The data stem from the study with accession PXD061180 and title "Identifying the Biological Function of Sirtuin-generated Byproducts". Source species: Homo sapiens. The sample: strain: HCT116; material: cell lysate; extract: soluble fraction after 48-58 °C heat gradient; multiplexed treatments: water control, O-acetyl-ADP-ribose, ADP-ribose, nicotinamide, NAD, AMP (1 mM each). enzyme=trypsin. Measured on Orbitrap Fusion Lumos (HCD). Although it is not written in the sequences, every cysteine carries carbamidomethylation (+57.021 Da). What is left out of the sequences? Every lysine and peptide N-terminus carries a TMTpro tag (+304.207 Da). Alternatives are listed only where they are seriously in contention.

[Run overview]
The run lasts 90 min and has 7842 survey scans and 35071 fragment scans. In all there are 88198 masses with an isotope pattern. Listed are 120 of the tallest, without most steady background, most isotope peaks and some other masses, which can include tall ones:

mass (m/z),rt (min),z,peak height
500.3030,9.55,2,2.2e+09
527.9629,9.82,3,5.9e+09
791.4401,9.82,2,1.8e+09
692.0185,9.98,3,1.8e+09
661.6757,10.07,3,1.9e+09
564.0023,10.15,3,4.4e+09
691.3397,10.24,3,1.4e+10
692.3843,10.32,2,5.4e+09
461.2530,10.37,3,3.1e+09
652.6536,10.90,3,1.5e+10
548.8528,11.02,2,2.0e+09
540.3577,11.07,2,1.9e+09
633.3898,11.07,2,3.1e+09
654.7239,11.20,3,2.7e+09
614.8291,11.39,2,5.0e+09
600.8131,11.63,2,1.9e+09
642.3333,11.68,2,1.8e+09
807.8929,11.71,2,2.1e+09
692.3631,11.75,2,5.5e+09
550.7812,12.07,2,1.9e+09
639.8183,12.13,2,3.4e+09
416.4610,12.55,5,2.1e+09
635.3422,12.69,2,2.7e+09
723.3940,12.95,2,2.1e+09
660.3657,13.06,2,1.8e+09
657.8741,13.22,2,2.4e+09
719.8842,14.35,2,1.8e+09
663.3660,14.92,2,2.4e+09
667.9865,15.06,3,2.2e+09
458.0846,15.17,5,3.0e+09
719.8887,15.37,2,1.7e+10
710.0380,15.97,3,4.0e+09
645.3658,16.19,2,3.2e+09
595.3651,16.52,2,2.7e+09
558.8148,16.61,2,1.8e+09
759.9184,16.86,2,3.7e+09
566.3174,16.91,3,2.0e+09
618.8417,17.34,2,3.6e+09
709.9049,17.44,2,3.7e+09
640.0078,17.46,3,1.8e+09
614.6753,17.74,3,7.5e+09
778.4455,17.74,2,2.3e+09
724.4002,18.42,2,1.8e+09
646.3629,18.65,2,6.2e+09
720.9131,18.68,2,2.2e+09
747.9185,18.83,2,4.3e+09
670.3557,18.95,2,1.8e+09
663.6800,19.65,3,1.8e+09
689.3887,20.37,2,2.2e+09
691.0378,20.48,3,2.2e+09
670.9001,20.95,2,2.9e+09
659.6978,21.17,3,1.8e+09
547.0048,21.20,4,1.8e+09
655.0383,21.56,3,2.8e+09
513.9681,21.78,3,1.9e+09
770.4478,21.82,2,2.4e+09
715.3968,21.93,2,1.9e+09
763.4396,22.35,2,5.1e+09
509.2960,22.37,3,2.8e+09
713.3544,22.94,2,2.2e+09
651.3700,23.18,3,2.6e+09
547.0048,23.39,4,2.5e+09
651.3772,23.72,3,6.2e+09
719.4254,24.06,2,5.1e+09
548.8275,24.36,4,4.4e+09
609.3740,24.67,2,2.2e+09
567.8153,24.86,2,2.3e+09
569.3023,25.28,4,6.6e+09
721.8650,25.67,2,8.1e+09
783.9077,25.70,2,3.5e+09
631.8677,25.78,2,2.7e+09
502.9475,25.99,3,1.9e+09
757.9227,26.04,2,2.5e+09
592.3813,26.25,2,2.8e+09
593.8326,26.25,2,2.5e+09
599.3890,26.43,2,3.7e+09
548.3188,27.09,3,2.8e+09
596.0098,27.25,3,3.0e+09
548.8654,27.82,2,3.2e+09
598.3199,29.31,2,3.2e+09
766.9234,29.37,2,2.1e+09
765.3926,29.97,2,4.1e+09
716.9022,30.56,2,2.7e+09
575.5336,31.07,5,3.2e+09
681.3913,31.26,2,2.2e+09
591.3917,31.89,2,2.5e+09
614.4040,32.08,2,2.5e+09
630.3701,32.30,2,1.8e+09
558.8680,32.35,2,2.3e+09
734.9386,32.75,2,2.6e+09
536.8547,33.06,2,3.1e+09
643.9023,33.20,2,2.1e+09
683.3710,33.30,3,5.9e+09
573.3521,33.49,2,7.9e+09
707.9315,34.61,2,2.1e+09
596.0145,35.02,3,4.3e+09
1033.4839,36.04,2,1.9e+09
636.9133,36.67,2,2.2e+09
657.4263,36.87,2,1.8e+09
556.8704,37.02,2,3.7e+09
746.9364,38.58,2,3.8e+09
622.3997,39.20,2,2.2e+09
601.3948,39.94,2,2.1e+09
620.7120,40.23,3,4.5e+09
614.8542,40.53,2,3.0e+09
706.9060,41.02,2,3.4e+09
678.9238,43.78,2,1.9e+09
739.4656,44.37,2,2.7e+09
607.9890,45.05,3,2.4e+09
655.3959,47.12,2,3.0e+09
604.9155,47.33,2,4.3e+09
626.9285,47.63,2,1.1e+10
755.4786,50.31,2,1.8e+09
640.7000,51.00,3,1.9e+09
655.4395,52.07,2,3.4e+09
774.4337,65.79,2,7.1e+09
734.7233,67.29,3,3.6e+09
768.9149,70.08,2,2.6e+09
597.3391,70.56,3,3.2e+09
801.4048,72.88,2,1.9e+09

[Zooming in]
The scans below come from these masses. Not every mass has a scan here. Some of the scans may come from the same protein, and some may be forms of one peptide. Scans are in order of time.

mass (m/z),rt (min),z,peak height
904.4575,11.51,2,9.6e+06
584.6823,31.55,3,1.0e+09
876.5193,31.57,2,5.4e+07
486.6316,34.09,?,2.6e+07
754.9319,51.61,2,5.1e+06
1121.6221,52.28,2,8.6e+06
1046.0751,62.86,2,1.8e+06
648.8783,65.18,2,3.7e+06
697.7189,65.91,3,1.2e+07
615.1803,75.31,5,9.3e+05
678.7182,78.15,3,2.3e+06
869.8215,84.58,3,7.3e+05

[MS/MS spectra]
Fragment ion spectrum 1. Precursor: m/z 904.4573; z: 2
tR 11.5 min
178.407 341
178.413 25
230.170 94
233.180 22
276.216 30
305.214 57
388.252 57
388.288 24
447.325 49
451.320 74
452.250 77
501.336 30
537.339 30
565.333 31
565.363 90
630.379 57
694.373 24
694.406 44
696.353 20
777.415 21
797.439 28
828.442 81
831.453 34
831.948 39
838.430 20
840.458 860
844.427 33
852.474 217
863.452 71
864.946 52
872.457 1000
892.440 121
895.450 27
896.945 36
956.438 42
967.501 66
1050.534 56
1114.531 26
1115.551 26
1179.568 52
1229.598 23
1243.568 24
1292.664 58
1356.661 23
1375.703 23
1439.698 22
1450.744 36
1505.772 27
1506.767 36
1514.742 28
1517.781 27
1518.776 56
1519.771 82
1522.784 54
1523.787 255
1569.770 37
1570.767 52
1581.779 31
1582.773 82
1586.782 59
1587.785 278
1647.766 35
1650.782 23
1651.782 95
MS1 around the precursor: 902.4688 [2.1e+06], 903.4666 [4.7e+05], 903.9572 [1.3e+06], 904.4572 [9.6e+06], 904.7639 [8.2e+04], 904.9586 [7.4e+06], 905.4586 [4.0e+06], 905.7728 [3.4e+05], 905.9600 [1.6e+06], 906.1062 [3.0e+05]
First choice: M(+15.99)IEM(+15.99)DGTENK, 0.90
From: Alpha-enolase (ENO1, P06733)
Peak assignments:
178.407 341 (n/a)
178.413 25 (n/a)
230.170 94 (n/a)
233.180 22 (n/a)
276.216 30 (n/a)
305.214 57 (whole tag)
388.252 57 (n/a)
388.288 24 (n/a)
447.325 49 (n/a)
451.320 74 (y1)
452.250 77 (b1)
501.336 30 (b2-CH4SO)
537.339 30 (a2)
565.333 31 (b2)
565.363 90 (y2)
630.379 57 (b3-CH4SO)
694.373 24 (b3)
694.406 44 (y3)
696.353 20 (n/a)
777.415 21 (b4-CH4SO)
797.439 28 (n/a)
828.442 81 (n/a)
831.453 34 (n/a)
831.948 39 (n/a)
838.430 20 (n/a)
840.458 860 (n/a)
844.427 33 (n/a)
852.474 217 (y5)
863.452 71 (n/a)
864.946 52 (n/a)
872.457 1000 (prec-CH4SO++)
892.440 121 (b5-CH4SO)
895.450 27 (prec-H2O++)
896.945 36 (n/a)
956.438 42 (b5)
967.501 66 (y6)
1050.534 56 (y7-CH4SO)
1114.531 26 (y7)
1115.551 26 (n/a)
1179.568 52 (n/a)
1229.598 23 (n/a)
1243.568 24 (n/a)
1292.664 58 (y9-CH4SO)
1356.661 23 (y9)
1375.703 23 (n/a)
1439.698 22 (n/a)
1450.744 36 (n/a)
1505.772 27 (n/a)
1506.767 36 (n/a)
1514.742 28 (n/a)
1517.781 27 (n/a)
1518.776 56 (n/a)
1519.771 82 (n/a)
1522.784 54 (n/a)
1523.787 255 (n/a)
1569.770 37 (n/a)
1570.767 52 (n/a)
1581.779 31 (n/a)
1582.773 82 (n/a)
1586.782 59 (n/a)
1587.785 278 (n/a)
1647.766 35 (n/a)
1650.782 23 (n/a)
1651.782 95 (n/a)

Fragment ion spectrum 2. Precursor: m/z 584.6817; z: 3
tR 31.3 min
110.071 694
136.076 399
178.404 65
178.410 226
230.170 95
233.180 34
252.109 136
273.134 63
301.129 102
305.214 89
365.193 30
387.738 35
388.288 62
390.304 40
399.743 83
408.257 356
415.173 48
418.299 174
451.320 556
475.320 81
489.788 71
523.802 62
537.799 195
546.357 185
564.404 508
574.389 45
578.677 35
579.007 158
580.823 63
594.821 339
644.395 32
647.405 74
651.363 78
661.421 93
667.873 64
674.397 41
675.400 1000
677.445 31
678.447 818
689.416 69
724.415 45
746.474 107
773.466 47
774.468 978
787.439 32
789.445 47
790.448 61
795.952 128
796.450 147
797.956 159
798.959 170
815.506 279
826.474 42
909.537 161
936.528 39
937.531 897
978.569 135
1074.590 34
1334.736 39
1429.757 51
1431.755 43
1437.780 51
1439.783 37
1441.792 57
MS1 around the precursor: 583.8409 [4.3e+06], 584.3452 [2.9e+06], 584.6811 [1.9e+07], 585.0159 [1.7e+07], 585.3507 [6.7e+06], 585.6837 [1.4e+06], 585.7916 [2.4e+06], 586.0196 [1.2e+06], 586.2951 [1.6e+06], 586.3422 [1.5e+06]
First choice: IGAEVYHNLK, 0.99
From: Alpha-enolase (ENO1, P06733)
Peak assignments:
110.071 694 (Imm-H)
136.076 399 (Imm-Y)
178.404 65 (n/a)
178.410 226 (n/a)
230.170 95 (n/a)
233.180 34 (n/a)
252.109 136 (internal HN)
273.134 63 (internal YH-CO)
301.129 102 (internal YH)
305.214 89 (whole tag)
365.193 30 (internal HNL)
387.738 35 (n/a)
388.288 62 (n/a)
390.304 40 (a1)
399.743 83 (y4-NH3++)
408.257 356 (y4++)
415.173 48 (internal YHN)
418.299 174 (b1)
451.320 556 (y1)
475.320 81 (b2)
489.788 71 (y5++)
523.802 62 (n/a)
537.799 195 (b7++)
546.357 185 (b3)
564.404 508 (y2)
574.389 45 (n/a)
578.677 35 (prec-H2O+++)
579.007 158 (prec-NH3+++)
580.823 63 (n/a)
594.821 339 (b8++)
644.395 32 (n/a)
647.405 74 (a4)
651.363 78 (b9++)
661.421 93 (y3-NH3)
667.873 64 (y9++)
674.397 41 (n/a)
675.400 1000 (b4)
677.445 31 (n/a)
678.447 818 (y3)
689.416 69 (n/a)
724.415 45 (n/a)
746.474 107 (a5)
773.466 47 (n/a)
774.468 978 (b5)
787.439 32 (n/a)
789.445 47 (n/a)
790.448 61 (n/a)
795.952 128 (n/a)
796.450 147 (n/a)
797.956 159 (n/a)
798.959 170 (n/a)
815.506 279 (y4)
826.474 42 (n/a)
909.537 161 (a6)
936.528 39 (n/a)
937.531 897 (b6)
978.569 135 (y5)
1074.590 34 (b7)
1334.736 39 (y9)
1429.757 51 (n/a)
1431.755 43 (n/a)
1437.780 51 (n/a)
1439.783 37 (n/a)
1441.792 57 (n/a)

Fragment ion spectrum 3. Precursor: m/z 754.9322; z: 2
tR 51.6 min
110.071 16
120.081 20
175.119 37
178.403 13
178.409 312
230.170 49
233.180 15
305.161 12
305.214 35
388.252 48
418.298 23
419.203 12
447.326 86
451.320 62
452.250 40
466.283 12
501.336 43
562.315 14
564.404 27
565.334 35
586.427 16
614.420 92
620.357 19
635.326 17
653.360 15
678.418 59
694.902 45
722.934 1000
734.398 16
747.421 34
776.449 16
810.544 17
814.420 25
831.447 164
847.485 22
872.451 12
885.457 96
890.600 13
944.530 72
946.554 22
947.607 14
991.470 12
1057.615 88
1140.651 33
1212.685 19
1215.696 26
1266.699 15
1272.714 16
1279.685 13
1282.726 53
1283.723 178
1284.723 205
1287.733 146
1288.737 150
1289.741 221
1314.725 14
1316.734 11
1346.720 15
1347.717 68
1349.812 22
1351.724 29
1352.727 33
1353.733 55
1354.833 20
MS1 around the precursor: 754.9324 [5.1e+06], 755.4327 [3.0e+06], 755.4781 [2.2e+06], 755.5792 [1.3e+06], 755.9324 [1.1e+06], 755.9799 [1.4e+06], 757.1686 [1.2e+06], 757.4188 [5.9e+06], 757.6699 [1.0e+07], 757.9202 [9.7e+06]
First choice: M(+15.99)ILPVGAANFR, 0.90
From: Alpha-enolase (ENO1, P06733)
Peak assignments:
110.071 16 (n/a)
120.081 20 (Imm-F)
175.119 37 (y1)
178.403 13 (n/a)
178.409 312 (n/a)
230.170 49 (n/a)
233.180 15 (n/a)
305.161 12 (y2-NH3)
305.214 35 (whole tag)
388.252 48 (n/a)
418.298 23 (n/a)
419.203 12 (y3-NH3)
447.326 86 (n/a)
451.320 62 (n/a)
452.250 40 (b1)
466.283 12 (n/a)
501.336 43 (b2-CH4SO)
562.315 14 (n/a)
564.404 27 (n/a)
565.334 35 (b2)
586.427 16 (n/a)
614.420 92 (b3-CH4SO)
620.357 19 (n/a)
635.326 17 (y6)
653.360 15 (n/a)
678.418 59 (b3)
694.902 45 (n/a)
722.934 1000 (prec-CH4SO++)
734.398 16 (y7)
747.421 34 (n/a)
776.449 16 (n/a)
810.544 17 (b5-CH4SO)
814.420 25 (y8-NH3)
831.447 164 (y8)
847.485 22 (n/a)
872.451 12 (n/a)
885.457 96 (n/a)
890.600 13 (n/a)
944.530 72 (y9)
946.554 22 (n/a)
947.607 14 (n/a)
991.470 12 (n/a)
1057.615 88 (y10)
1140.651 33 (n/a)
1212.685 19 (n/a)
1215.696 26 (n/a)
1266.699 15 (n/a)
1272.714 16 (n/a)
1279.685 13 (n/a)
1282.726 53 (n/a)
1283.723 178 (n/a)
1284.723 205 (n/a)
1287.733 146 (n/a)
1288.737 150 (n/a)
1289.741 221 (n/a)
1314.725 14 (n/a)
1316.734 11 (b10-H2O)
1346.720 15 (n/a)
1347.717 68 (n/a)
1349.812 22 (n/a)
1351.724 29 (n/a)
1352.727 33 (n/a)
1353.733 55 (n/a)
1354.833 20 (n/a)

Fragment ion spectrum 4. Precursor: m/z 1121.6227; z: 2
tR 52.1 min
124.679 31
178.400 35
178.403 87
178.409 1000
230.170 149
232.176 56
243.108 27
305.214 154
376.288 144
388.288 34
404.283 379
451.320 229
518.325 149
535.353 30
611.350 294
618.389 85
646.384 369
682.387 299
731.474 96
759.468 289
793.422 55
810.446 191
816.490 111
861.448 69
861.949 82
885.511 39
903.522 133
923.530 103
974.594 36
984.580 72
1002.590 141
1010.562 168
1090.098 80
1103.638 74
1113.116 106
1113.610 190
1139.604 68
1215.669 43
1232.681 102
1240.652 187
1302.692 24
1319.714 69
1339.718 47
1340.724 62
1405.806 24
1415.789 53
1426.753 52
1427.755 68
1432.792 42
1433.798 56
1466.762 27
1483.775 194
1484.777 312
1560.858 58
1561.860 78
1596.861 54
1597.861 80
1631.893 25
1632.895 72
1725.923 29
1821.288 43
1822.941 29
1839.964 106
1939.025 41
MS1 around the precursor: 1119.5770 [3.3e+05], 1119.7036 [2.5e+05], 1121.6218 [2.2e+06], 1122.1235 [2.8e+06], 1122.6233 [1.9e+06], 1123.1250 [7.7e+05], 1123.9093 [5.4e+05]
First choice: VNQIGSVTESLQACK, 0.80; else VNQIGSVTESIQACK, 0.20
The sequence fits with Ile and with Leu.
From: Alpha-enolase (ENO1, P06733) (or a close relative)
Peak assignments for the leading candidate:
124.679 31 (n/a)
178.400 35 (n/a)
178.403 87 (n/a)
178.409 1000 (n/a)
230.170 149 (n/a)
232.176 56 (n/a)
243.108 27 (internal NQ)
305.214 154 (whole tag)
376.288 144 (a1)
388.288 34 (n/a)
404.283 379 (b1)
451.320 229 (y1)
518.325 149 (b2)
535.353 30 (n/a)
611.350 294 (y2)
618.389 85 (a3)
646.384 369 (b3)
682.387 299 (y3)
731.474 96 (a4)
759.468 289 (b4)
793.422 55 (y4-NH3)
810.446 191 (y4)
816.490 111 (b5)
861.448 69 (n/a)
861.949 82 (n/a)
885.511 39 (b6-H2O)
903.522 133 (b6)
923.530 103 (y5)
974.594 36 (a7)
984.580 72 (b7-H2O)
1002.590 141 (b7)
1010.562 168 (y6)
1090.098 80 (n/a)
1103.638 74 (b8)
1113.116 106 (prec-NH3++)
1113.610 190 (prec-NH3++ 13C)
1139.604 68 (y7)
1215.669 43 (n/a)
1232.681 102 (b9)
1240.652 187 (y8)
1302.692 24 (b10-NH3)
1319.714 69 (b10)
1339.718 47 (y9)
1340.724 62 (y9 13C)
1405.806 24 (n/a)
1415.789 53 (n/a)
1426.753 52 (y10)
1427.755 68 (y10 13C)
1432.792 42 (b11)
1433.798 56 (b11 13C)
1466.762 27 (n/a)
1483.775 194 (y11)
1484.777 312 (y11 13C)
1560.858 58 (b12)
1561.860 78 (b12 13C)
1596.861 54 (y12)
1597.861 80 (y12 13C)
1631.893 25 (b13)
1632.895 72 (n/a)
1725.923 29 (n/a)
1821.288 43 (n/a)
1822.941 29 (n/a)
1839.964 106 (n/a)
1939.025 41 (n/a)

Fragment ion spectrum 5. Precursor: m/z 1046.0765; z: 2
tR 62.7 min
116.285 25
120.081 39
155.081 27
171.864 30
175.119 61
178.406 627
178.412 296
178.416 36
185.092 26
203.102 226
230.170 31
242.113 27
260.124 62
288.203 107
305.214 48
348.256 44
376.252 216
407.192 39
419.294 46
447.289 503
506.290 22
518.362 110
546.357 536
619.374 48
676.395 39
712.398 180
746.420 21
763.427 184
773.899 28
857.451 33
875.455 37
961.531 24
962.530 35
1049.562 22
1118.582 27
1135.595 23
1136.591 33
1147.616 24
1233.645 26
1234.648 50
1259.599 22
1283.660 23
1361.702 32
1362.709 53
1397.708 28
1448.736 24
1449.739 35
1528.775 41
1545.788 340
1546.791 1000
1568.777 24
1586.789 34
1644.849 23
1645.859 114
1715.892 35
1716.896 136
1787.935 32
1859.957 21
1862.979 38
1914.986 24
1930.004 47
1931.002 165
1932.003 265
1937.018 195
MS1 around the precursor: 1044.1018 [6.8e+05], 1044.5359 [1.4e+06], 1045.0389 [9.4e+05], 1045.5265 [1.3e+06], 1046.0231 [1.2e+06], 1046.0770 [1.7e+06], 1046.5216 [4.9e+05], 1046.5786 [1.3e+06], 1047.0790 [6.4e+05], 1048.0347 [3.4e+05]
First choice: AAVPSGASTGIYEALE(-18.01)LR, 0.45; else AAVPSGASTGIYE(-18.01)ALELR, 0.40
Same sequence; the site is what is uncertain.
From: Alpha-enolase (ENO1, P06733) (or a close relative)
Peak assignments for the leading candidate:
116.285 25 (n/a)
120.081 39 (n/a)
155.081 27 (n/a)
171.864 30 (n/a)
175.119 61 (y1)
178.406 627 (n/a)
178.412 296 (n/a)
178.416 36 (n/a)
185.092 26 (n/a)
203.102 226 (n/a)
230.170 31 (n/a)
242.113 27 (internal PSG)
260.124 62 (internal AST)
288.203 107 (y2)
305.214 48 (whole tag)
348.256 44 (a1)
376.252 216 (b1)
407.192 39 (n/a)
419.294 46 (a2)
447.289 503 (b2)
506.290 22 (n/a)
518.362 110 (a3)
546.357 536 (b3)
619.374 48 (n/a)
676.395 39 (n/a)
712.398 180 (y6)
746.420 21 (n/a)
763.427 184 (n/a)
773.899 28 (n/a)
857.451 33 (y7-H2O)
875.455 37 (y7)
961.531 24 (n/a)
962.530 35 (n/a)
1049.562 22 (n/a)
1118.582 27 (n/a)
1135.595 23 (n/a)
1136.591 33 (n/a)
1147.616 24 (n/a)
1233.645 26 (y11)
1234.648 50 (n/a)
1259.599 22 (n/a)
1283.660 23 (n/a)
1361.702 32 (y13)
1362.709 53 (y13 13C)
1397.708 28 (n/a)
1448.736 24 (y14)
1449.739 35 (y14 13C)
1528.775 41 (y15-NH3)
1545.788 340 (y15)
1546.791 1000 (n/a)
1568.777 24 (n/a)
1586.789 34 (n/a)
1644.849 23 (y16)
1645.859 114 (n/a)
1715.892 35 (y17)
1716.896 136 (n/a)
1787.935 32 (n/a)
1859.957 21 (n/a)
1862.979 38 (n/a)
1914.986 24 (n/a)
1930.004 47 (n/a)
1931.002 165 (n/a)
1932.003 265 (n/a)
1937.018 195 (n/a)

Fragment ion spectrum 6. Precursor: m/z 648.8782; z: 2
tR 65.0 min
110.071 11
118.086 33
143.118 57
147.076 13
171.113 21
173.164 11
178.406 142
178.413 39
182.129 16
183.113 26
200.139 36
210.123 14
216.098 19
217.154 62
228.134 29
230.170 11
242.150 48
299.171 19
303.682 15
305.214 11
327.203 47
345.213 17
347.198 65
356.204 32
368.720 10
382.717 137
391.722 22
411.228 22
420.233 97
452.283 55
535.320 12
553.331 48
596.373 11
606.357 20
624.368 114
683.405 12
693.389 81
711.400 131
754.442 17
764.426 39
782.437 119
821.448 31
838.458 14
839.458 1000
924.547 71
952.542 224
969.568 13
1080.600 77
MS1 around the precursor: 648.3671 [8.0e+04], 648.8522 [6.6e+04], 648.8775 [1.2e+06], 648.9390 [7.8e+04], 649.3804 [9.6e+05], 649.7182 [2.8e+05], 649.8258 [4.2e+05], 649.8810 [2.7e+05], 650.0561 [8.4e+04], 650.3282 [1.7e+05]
First choice: FTASAGIQVV, 0.99
From: Alpha-enolase (ENO1, P06733)
Peak assignments:
110.071 11 (n/a)
118.086 33 (y1)
143.118 57 (internal GI-CO)
147.076 13 (n/a)
171.113 21 (internal GI)
173.164 11 (n/a)
178.406 142 (n/a)
178.413 39 (n/a)
182.129 16 (n/a)
183.113 26 (n/a)
200.139 36 (internal QV-CO)
210.123 14 (n/a)
216.098 19 (internal SAG)
217.154 62 (y2)
228.134 29 (internal QV)
230.170 11 (n/a)
242.150 48 (internal IQ)
299.171 19 (internal GIQ)
303.682 15 (n/a)
305.214 11 (whole tag)
327.203 47 (y3-H2O)
345.213 17 (y3)
347.198 65 (n/a)
356.204 32 (n/a)
368.720 10 (n/a)
382.717 137 (n/a)
391.722 22 (n/a)
411.228 22 (n/a)
420.233 97 (n/a)
452.283 55 (b1)
535.320 12 (b2-H2O)
553.331 48 (b2)
596.373 11 (a3)
606.357 20 (b3-H2O)
624.368 114 (b3)
683.405 12 (a4)
693.389 81 (b4-H2O)
711.400 131 (b4)
754.442 17 (a5)
764.426 39 (b5-H2O)
782.437 119 (b5)
821.448 31 (b6-H2O)
838.458 14 (n/a)
839.458 1000 (b6)
924.547 71 (a7)
952.542 224 (b7)
969.568 13 (n/a)
1080.600 77 (b8)

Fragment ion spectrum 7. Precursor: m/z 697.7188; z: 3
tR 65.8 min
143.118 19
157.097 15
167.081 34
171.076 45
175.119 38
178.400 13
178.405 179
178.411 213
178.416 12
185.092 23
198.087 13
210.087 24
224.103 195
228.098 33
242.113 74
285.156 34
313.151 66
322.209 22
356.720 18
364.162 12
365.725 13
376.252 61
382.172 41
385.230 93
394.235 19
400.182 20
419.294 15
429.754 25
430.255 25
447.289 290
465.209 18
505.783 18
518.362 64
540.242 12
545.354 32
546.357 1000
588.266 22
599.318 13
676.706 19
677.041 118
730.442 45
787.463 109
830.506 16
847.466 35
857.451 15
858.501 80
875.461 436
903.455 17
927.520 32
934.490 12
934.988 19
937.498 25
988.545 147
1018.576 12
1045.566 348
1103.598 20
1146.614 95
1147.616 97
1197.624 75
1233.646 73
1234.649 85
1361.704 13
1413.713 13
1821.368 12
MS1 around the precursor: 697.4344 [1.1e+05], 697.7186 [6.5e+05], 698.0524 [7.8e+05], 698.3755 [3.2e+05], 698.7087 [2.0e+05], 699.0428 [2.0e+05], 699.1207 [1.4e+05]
First choice: AAVPSGASTGIYE(-18.01)ALELR, 0.45; else AAVPSGASTGIYEALE(-18.01)LR, 0.45
Same sequence; the site is what is uncertain.
From: Alpha-enolase (ENO1, P06733) (or a close relative)
Peak assignments for the leading candidate:
143.118 19 (n/a)
157.097 15 (internal PS-CO)
167.081 34 (internal PS-H2O)
171.076 45 (n/a)
175.119 38 (y1)
178.400 13 (n/a)
178.405 179 (n/a)
178.411 213 (n/a)
178.416 12 (n/a)
185.092 23 (internal PS)
198.087 13 (n/a)
210.087 24 (n/a)
224.103 195 (internal PSG-H2O)
228.098 33 (n/a)
242.113 74 (internal PSG)
285.156 34 (n/a)
313.151 66 (internal PSGA)
322.209 22 (n/a)
356.720 18 (n/a)
364.162 12 (n/a)
365.725 13 (n/a)
376.252 61 (b1)
382.172 41 (n/a)
385.230 93 (n/a)
394.235 19 (n/a)
400.182 20 (internal PSGAS)
419.294 15 (a2)
429.754 25 (n/a)
430.255 25 (n/a)
447.289 290 (b2)
465.209 18 (n/a)
505.783 18 (n/a)
518.362 64 (a3)
540.242 12 (n/a)
545.354 32 (n/a)
546.357 1000 (b3)
588.266 22 (n/a)
599.318 13 (n/a)
676.706 19 (n/a)
677.041 118 (n/a)
730.442 45 (b5)
787.463 109 (b6)
830.506 16 (a7)
847.466 35 (n/a)
857.451 15 (y7-H2O)
858.501 80 (b7)
875.461 436 (y7)
903.455 17 (n/a)
927.520 32 (b8-H2O)
934.490 12 (n/a)
934.988 19 (n/a)
937.498 25 (n/a)
988.545 147 (y8)
1018.576 12 (n/a)
1045.566 348 (y9)
1103.598 20 (b10)
1146.614 95 (y10)
1147.616 97 (y10 13C)
1197.624 75 (n/a)
1233.646 73 (y11)
1234.649 85 (y11 13C)
1361.704 13 (y13)
1413.713 13 (n/a)
1821.368 12 (n/a)

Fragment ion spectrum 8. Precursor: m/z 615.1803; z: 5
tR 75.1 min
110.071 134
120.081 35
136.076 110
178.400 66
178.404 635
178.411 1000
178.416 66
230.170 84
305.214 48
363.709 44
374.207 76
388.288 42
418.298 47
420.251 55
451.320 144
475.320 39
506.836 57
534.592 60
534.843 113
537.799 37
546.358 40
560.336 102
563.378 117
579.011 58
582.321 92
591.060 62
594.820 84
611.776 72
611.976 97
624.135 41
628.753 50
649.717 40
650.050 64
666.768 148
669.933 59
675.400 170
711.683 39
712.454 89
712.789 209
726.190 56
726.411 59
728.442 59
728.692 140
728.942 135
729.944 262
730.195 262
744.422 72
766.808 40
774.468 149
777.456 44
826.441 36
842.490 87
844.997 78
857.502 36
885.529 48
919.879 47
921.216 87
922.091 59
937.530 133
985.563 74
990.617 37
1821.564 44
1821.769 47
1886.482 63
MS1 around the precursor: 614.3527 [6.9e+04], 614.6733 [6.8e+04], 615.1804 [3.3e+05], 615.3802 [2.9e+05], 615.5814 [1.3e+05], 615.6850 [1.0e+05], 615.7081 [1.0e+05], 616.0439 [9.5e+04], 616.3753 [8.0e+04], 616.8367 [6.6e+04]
Relative to scan 2, the neutral mass is about 1319.84 Da heavier. Recurring here: that scan's b2, b3, b4, b5, b6, b7++, b8++ and y1.
First choice: IGAEVYHNLKNVIKEK, 0.99
From: Alpha-enolase (ENO1, P06733)
Peak assignments:
110.071 134 (Imm-H)
120.081 35 (n/a)
136.076 110 (Imm-Y)
178.400 66 (n/a)
178.404 635 (n/a)
178.411 1000 (n/a)
178.416 66 (n/a)
230.170 84 (n/a)
305.214 48 (whole tag)
363.709 44 (n/a)
374.207 76 (n/a)
388.288 42 (n/a)
418.298 47 (b1)
420.251 55 (n/a)
451.320 144 (y1)
475.320 39 (b2)
506.836 57 (y3++)
534.592 60 (n/a)
534.843 113 (n/a)
537.799 37 (b7++)
546.358 40 (b3)
560.336 102 (n/a)
563.378 117 (y4++)
579.011 58 (n/a)
582.321 92 (n/a)
591.060 62 (y7+++)
594.820 84 (b8++)
611.776 72 (prec-NH3^5)
611.976 97 (prec-NH3^5 13C)
624.135 41 (n/a)
628.753 50 (y8+++)
649.717 40 (b12+++)
650.050 64 (b12+++ 13C)
666.768 148 (y9+++)
669.933 59 (y6++)
675.400 170 (b4)
711.683 39 (n/a)
712.454 89 (y10+++)
712.789 209 (y10+++ 13C)
726.190 56 (n/a)
726.411 59 (n/a)
728.442 59 (n/a)
728.692 140 (n/a)
728.942 135 (n/a)
729.944 262 (n/a)
730.195 262 (n/a)
744.422 72 (n/a)
766.808 40 (y11+++)
774.468 149 (b5)
777.456 44 (n/a)
826.441 36 (n/a)
842.490 87 (n/a)
844.997 78 (n/a)
857.502 36 (n/a)
885.529 48 (y15+++)
919.879 47 (n/a)
921.216 87 (n/a)
922.091 59 (n/a)
937.530 133 (b6)
985.563 74 (n/a)
990.617 37 (n/a)
1821.564 44 (n/a)
1821.769 47 (n/a)
1886.482 63 (n/a)

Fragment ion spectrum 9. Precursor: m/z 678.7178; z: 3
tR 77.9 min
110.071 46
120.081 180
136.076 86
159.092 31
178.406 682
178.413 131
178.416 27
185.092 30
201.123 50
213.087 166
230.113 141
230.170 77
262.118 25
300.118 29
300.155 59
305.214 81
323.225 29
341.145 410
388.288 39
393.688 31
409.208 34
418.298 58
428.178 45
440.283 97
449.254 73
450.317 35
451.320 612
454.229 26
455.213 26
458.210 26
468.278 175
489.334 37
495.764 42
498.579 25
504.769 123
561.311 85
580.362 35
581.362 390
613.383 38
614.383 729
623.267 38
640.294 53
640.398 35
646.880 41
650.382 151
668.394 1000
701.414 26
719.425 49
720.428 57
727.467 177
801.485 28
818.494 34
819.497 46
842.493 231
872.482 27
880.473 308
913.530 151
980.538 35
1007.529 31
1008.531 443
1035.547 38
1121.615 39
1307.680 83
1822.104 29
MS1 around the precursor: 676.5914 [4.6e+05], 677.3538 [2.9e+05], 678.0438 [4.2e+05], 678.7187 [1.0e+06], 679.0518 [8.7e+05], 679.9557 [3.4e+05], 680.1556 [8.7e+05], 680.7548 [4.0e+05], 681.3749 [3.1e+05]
First choice: YISPDQLADLYK, 0.99
From: Alpha-enolase (ENO1, P06733)
Peak assignments:
110.071 46 (n/a)
120.081 180 (n/a)
136.076 86 (Imm-Y)
159.092 31 (n/a)
178.406 682 (n/a)
178.413 131 (n/a)
178.416 27 (n/a)
185.092 30 (internal SP)
201.123 50 (internal IS)
213.087 166 (internal PD)
230.113 141 (n/a)
230.170 77 (n/a)
262.118 25 (n/a)
300.118 29 (internal SPD)
300.155 59 (internal LAD)
305.214 81 (whole tag)
323.225 29 (n/a)
341.145 410 (internal PDQ)
388.288 39 (n/a)
393.688 31 (n/a)
409.208 34 (n/a)
418.298 58 (n/a)
428.178 45 (internal SPDQ)
440.283 97 (a1)
449.254 73 (n/a)
450.317 35 (n/a)
451.320 612 (y1)
454.229 26 (internal PDQL)
455.213 26 (n/a)
458.210 26 (n/a)
468.278 175 (b1)
489.334 37 (n/a)
495.764 42 (n/a)
498.579 25 (n/a)
504.769 123 (n/a)
561.311 85 (n/a)
580.362 35 (n/a)
581.362 390 (b2)
613.383 38 (n/a)
614.383 729 (y2)
623.267 38 (n/a)
640.294 53 (internal PDQLAD)
640.398 35 (a3)
646.880 41 (n/a)
650.382 151 (b3-H2O)
668.394 1000 (b3)
701.414 26 (n/a)
719.425 49 (n/a)
720.428 57 (n/a)
727.467 177 (y3)
801.485 28 (n/a)
818.494 34 (n/a)
819.497 46 (n/a)
842.493 231 (y4)
872.482 27 (n/a)
880.473 308 (b5)
913.530 151 (y5)
980.538 35 (a6)
1007.529 31 (n/a)
1008.531 443 (b6)
1035.547 38 (n/a)
1121.615 39 (b7)
1307.680 83 (b9)
1822.104 29 (n/a)

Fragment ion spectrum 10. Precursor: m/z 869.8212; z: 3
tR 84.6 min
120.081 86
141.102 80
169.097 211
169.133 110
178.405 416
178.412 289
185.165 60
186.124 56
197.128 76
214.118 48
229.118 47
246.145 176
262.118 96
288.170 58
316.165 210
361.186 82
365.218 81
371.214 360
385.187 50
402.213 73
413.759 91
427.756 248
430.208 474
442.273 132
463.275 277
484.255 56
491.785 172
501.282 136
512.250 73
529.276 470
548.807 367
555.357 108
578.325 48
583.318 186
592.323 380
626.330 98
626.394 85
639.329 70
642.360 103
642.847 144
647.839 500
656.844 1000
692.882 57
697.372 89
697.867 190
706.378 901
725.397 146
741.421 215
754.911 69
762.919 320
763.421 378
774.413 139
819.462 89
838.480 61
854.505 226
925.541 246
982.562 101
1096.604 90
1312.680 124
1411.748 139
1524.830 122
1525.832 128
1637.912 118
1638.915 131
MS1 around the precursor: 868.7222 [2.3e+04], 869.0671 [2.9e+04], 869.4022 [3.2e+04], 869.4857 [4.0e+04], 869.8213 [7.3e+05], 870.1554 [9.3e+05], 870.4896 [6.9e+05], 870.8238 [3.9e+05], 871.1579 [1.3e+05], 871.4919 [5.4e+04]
First choice: HIADLAGNSEVILPVPAFNVIN, 0.99
From: Alpha-enolase (ENO1, P06733)
Peak assignments:
120.081 86 (Imm-F)
141.102 80 (internal PA-CO)
169.097 211 (internal PA)
169.133 110 (internal PV-CO)
178.405 416 (n/a)
178.412 289 (n/a)
185.165 60 (n/a)
186.124 56 (internal NV-CO)
197.128 76 (internal PV)
214.118 48 (internal NV)
229.118 47 (y2-NH3)
246.145 176 (y2)
262.118 96 (internal FN)
288.170 58 (n/a)
316.165 210 (internal PAF)
361.186 82 (internal FNV)
365.218 81 (internal PVPA)
371.214 360 (b4++)
385.187 50 (n/a)
402.213 73 (n/a)
413.759 91 (n/a)
427.756 248 (b5++)
430.208 474 (internal PAFN)
442.273 132 (b1)
463.275 277 (b6++)
484.255 56 (n/a)
491.785 172 (b7++)
501.282 136 (n/a)
512.250 73 (n/a)
529.276 470 (internal PAFNV)
548.807 367 (b8++)
555.357 108 (b2)
578.325 48 (n/a)
583.318 186 (b9-H2O++)
592.323 380 (b9++)
626.330 98 (internal PVPAFN)
626.394 85 (b3)
639.329 70 (n/a)
642.360 103 (internal PAFNVI)
642.847 144 (n/a)
647.839 500 (b10-H2O++)
656.844 1000 (b10++)
692.882 57 (n/a)
697.372 89 (b11-H2O++)
697.867 190 (b11-NH3++)
706.378 901 (b11++)
725.397 146 (n/a)
741.421 215 (b4)
754.911 69 (n/a)
762.919 320 (b12++)
763.421 378 (b12++ 13C)
774.413 139 (y7)
819.462 89 (b13++)
838.480 61 (n/a)
854.505 226 (b5)
925.541 246 (b6)
982.562 101 (b7)
1096.604 90 (b8)
1312.680 124 (b10)
1411.748 139 (b11)
1524.830 122 (b12)
1525.832 128 (b12 13C)
1637.912 118 (b13)
1638.915 131 (b13 13C)

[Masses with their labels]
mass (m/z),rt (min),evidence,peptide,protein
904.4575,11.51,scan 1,M(+15.99)IEM(+15.99)DGTENK,ENO1
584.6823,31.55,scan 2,IGAEVYHNLK,ENO1
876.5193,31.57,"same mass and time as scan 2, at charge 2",IGAEVYHNLK,ENO1
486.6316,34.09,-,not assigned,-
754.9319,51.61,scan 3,M(+15.99)ILPVGAANFR,ENO1
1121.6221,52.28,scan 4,VNQIGSVTESLQACK (I or L uncertain),ENO1 (or a close relative)
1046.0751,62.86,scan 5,AAVPSGASTGIYEALE(-18.01)LR (site uncertain),ENO1 (or a close relative)
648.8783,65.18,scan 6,FTASAGIQVV,ENO1
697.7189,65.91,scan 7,AAVPSGASTGIYE(-18.01)ALELR (site uncertain),ENO1 (or a close relative)
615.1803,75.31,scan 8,IGAEVYHNLKNVIKEK,ENO1
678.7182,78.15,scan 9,YISPDQLADLYK,ENO1
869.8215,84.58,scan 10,HIADLAGNSEVILPVPAFNVIN,ENO1

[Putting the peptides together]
- Scans 1, 2, 3, 4, 5, 6, 7, 8, 9 and 10: 9 peptides of Alpha-enolase (ENO1, P06733). These scans cover residues 33-50, 94-103, 133-154, 169-179, 184-199, 270-281, 307-316 and 344-358 of its 434 residues. 2 of the peptides could also come from a close relative.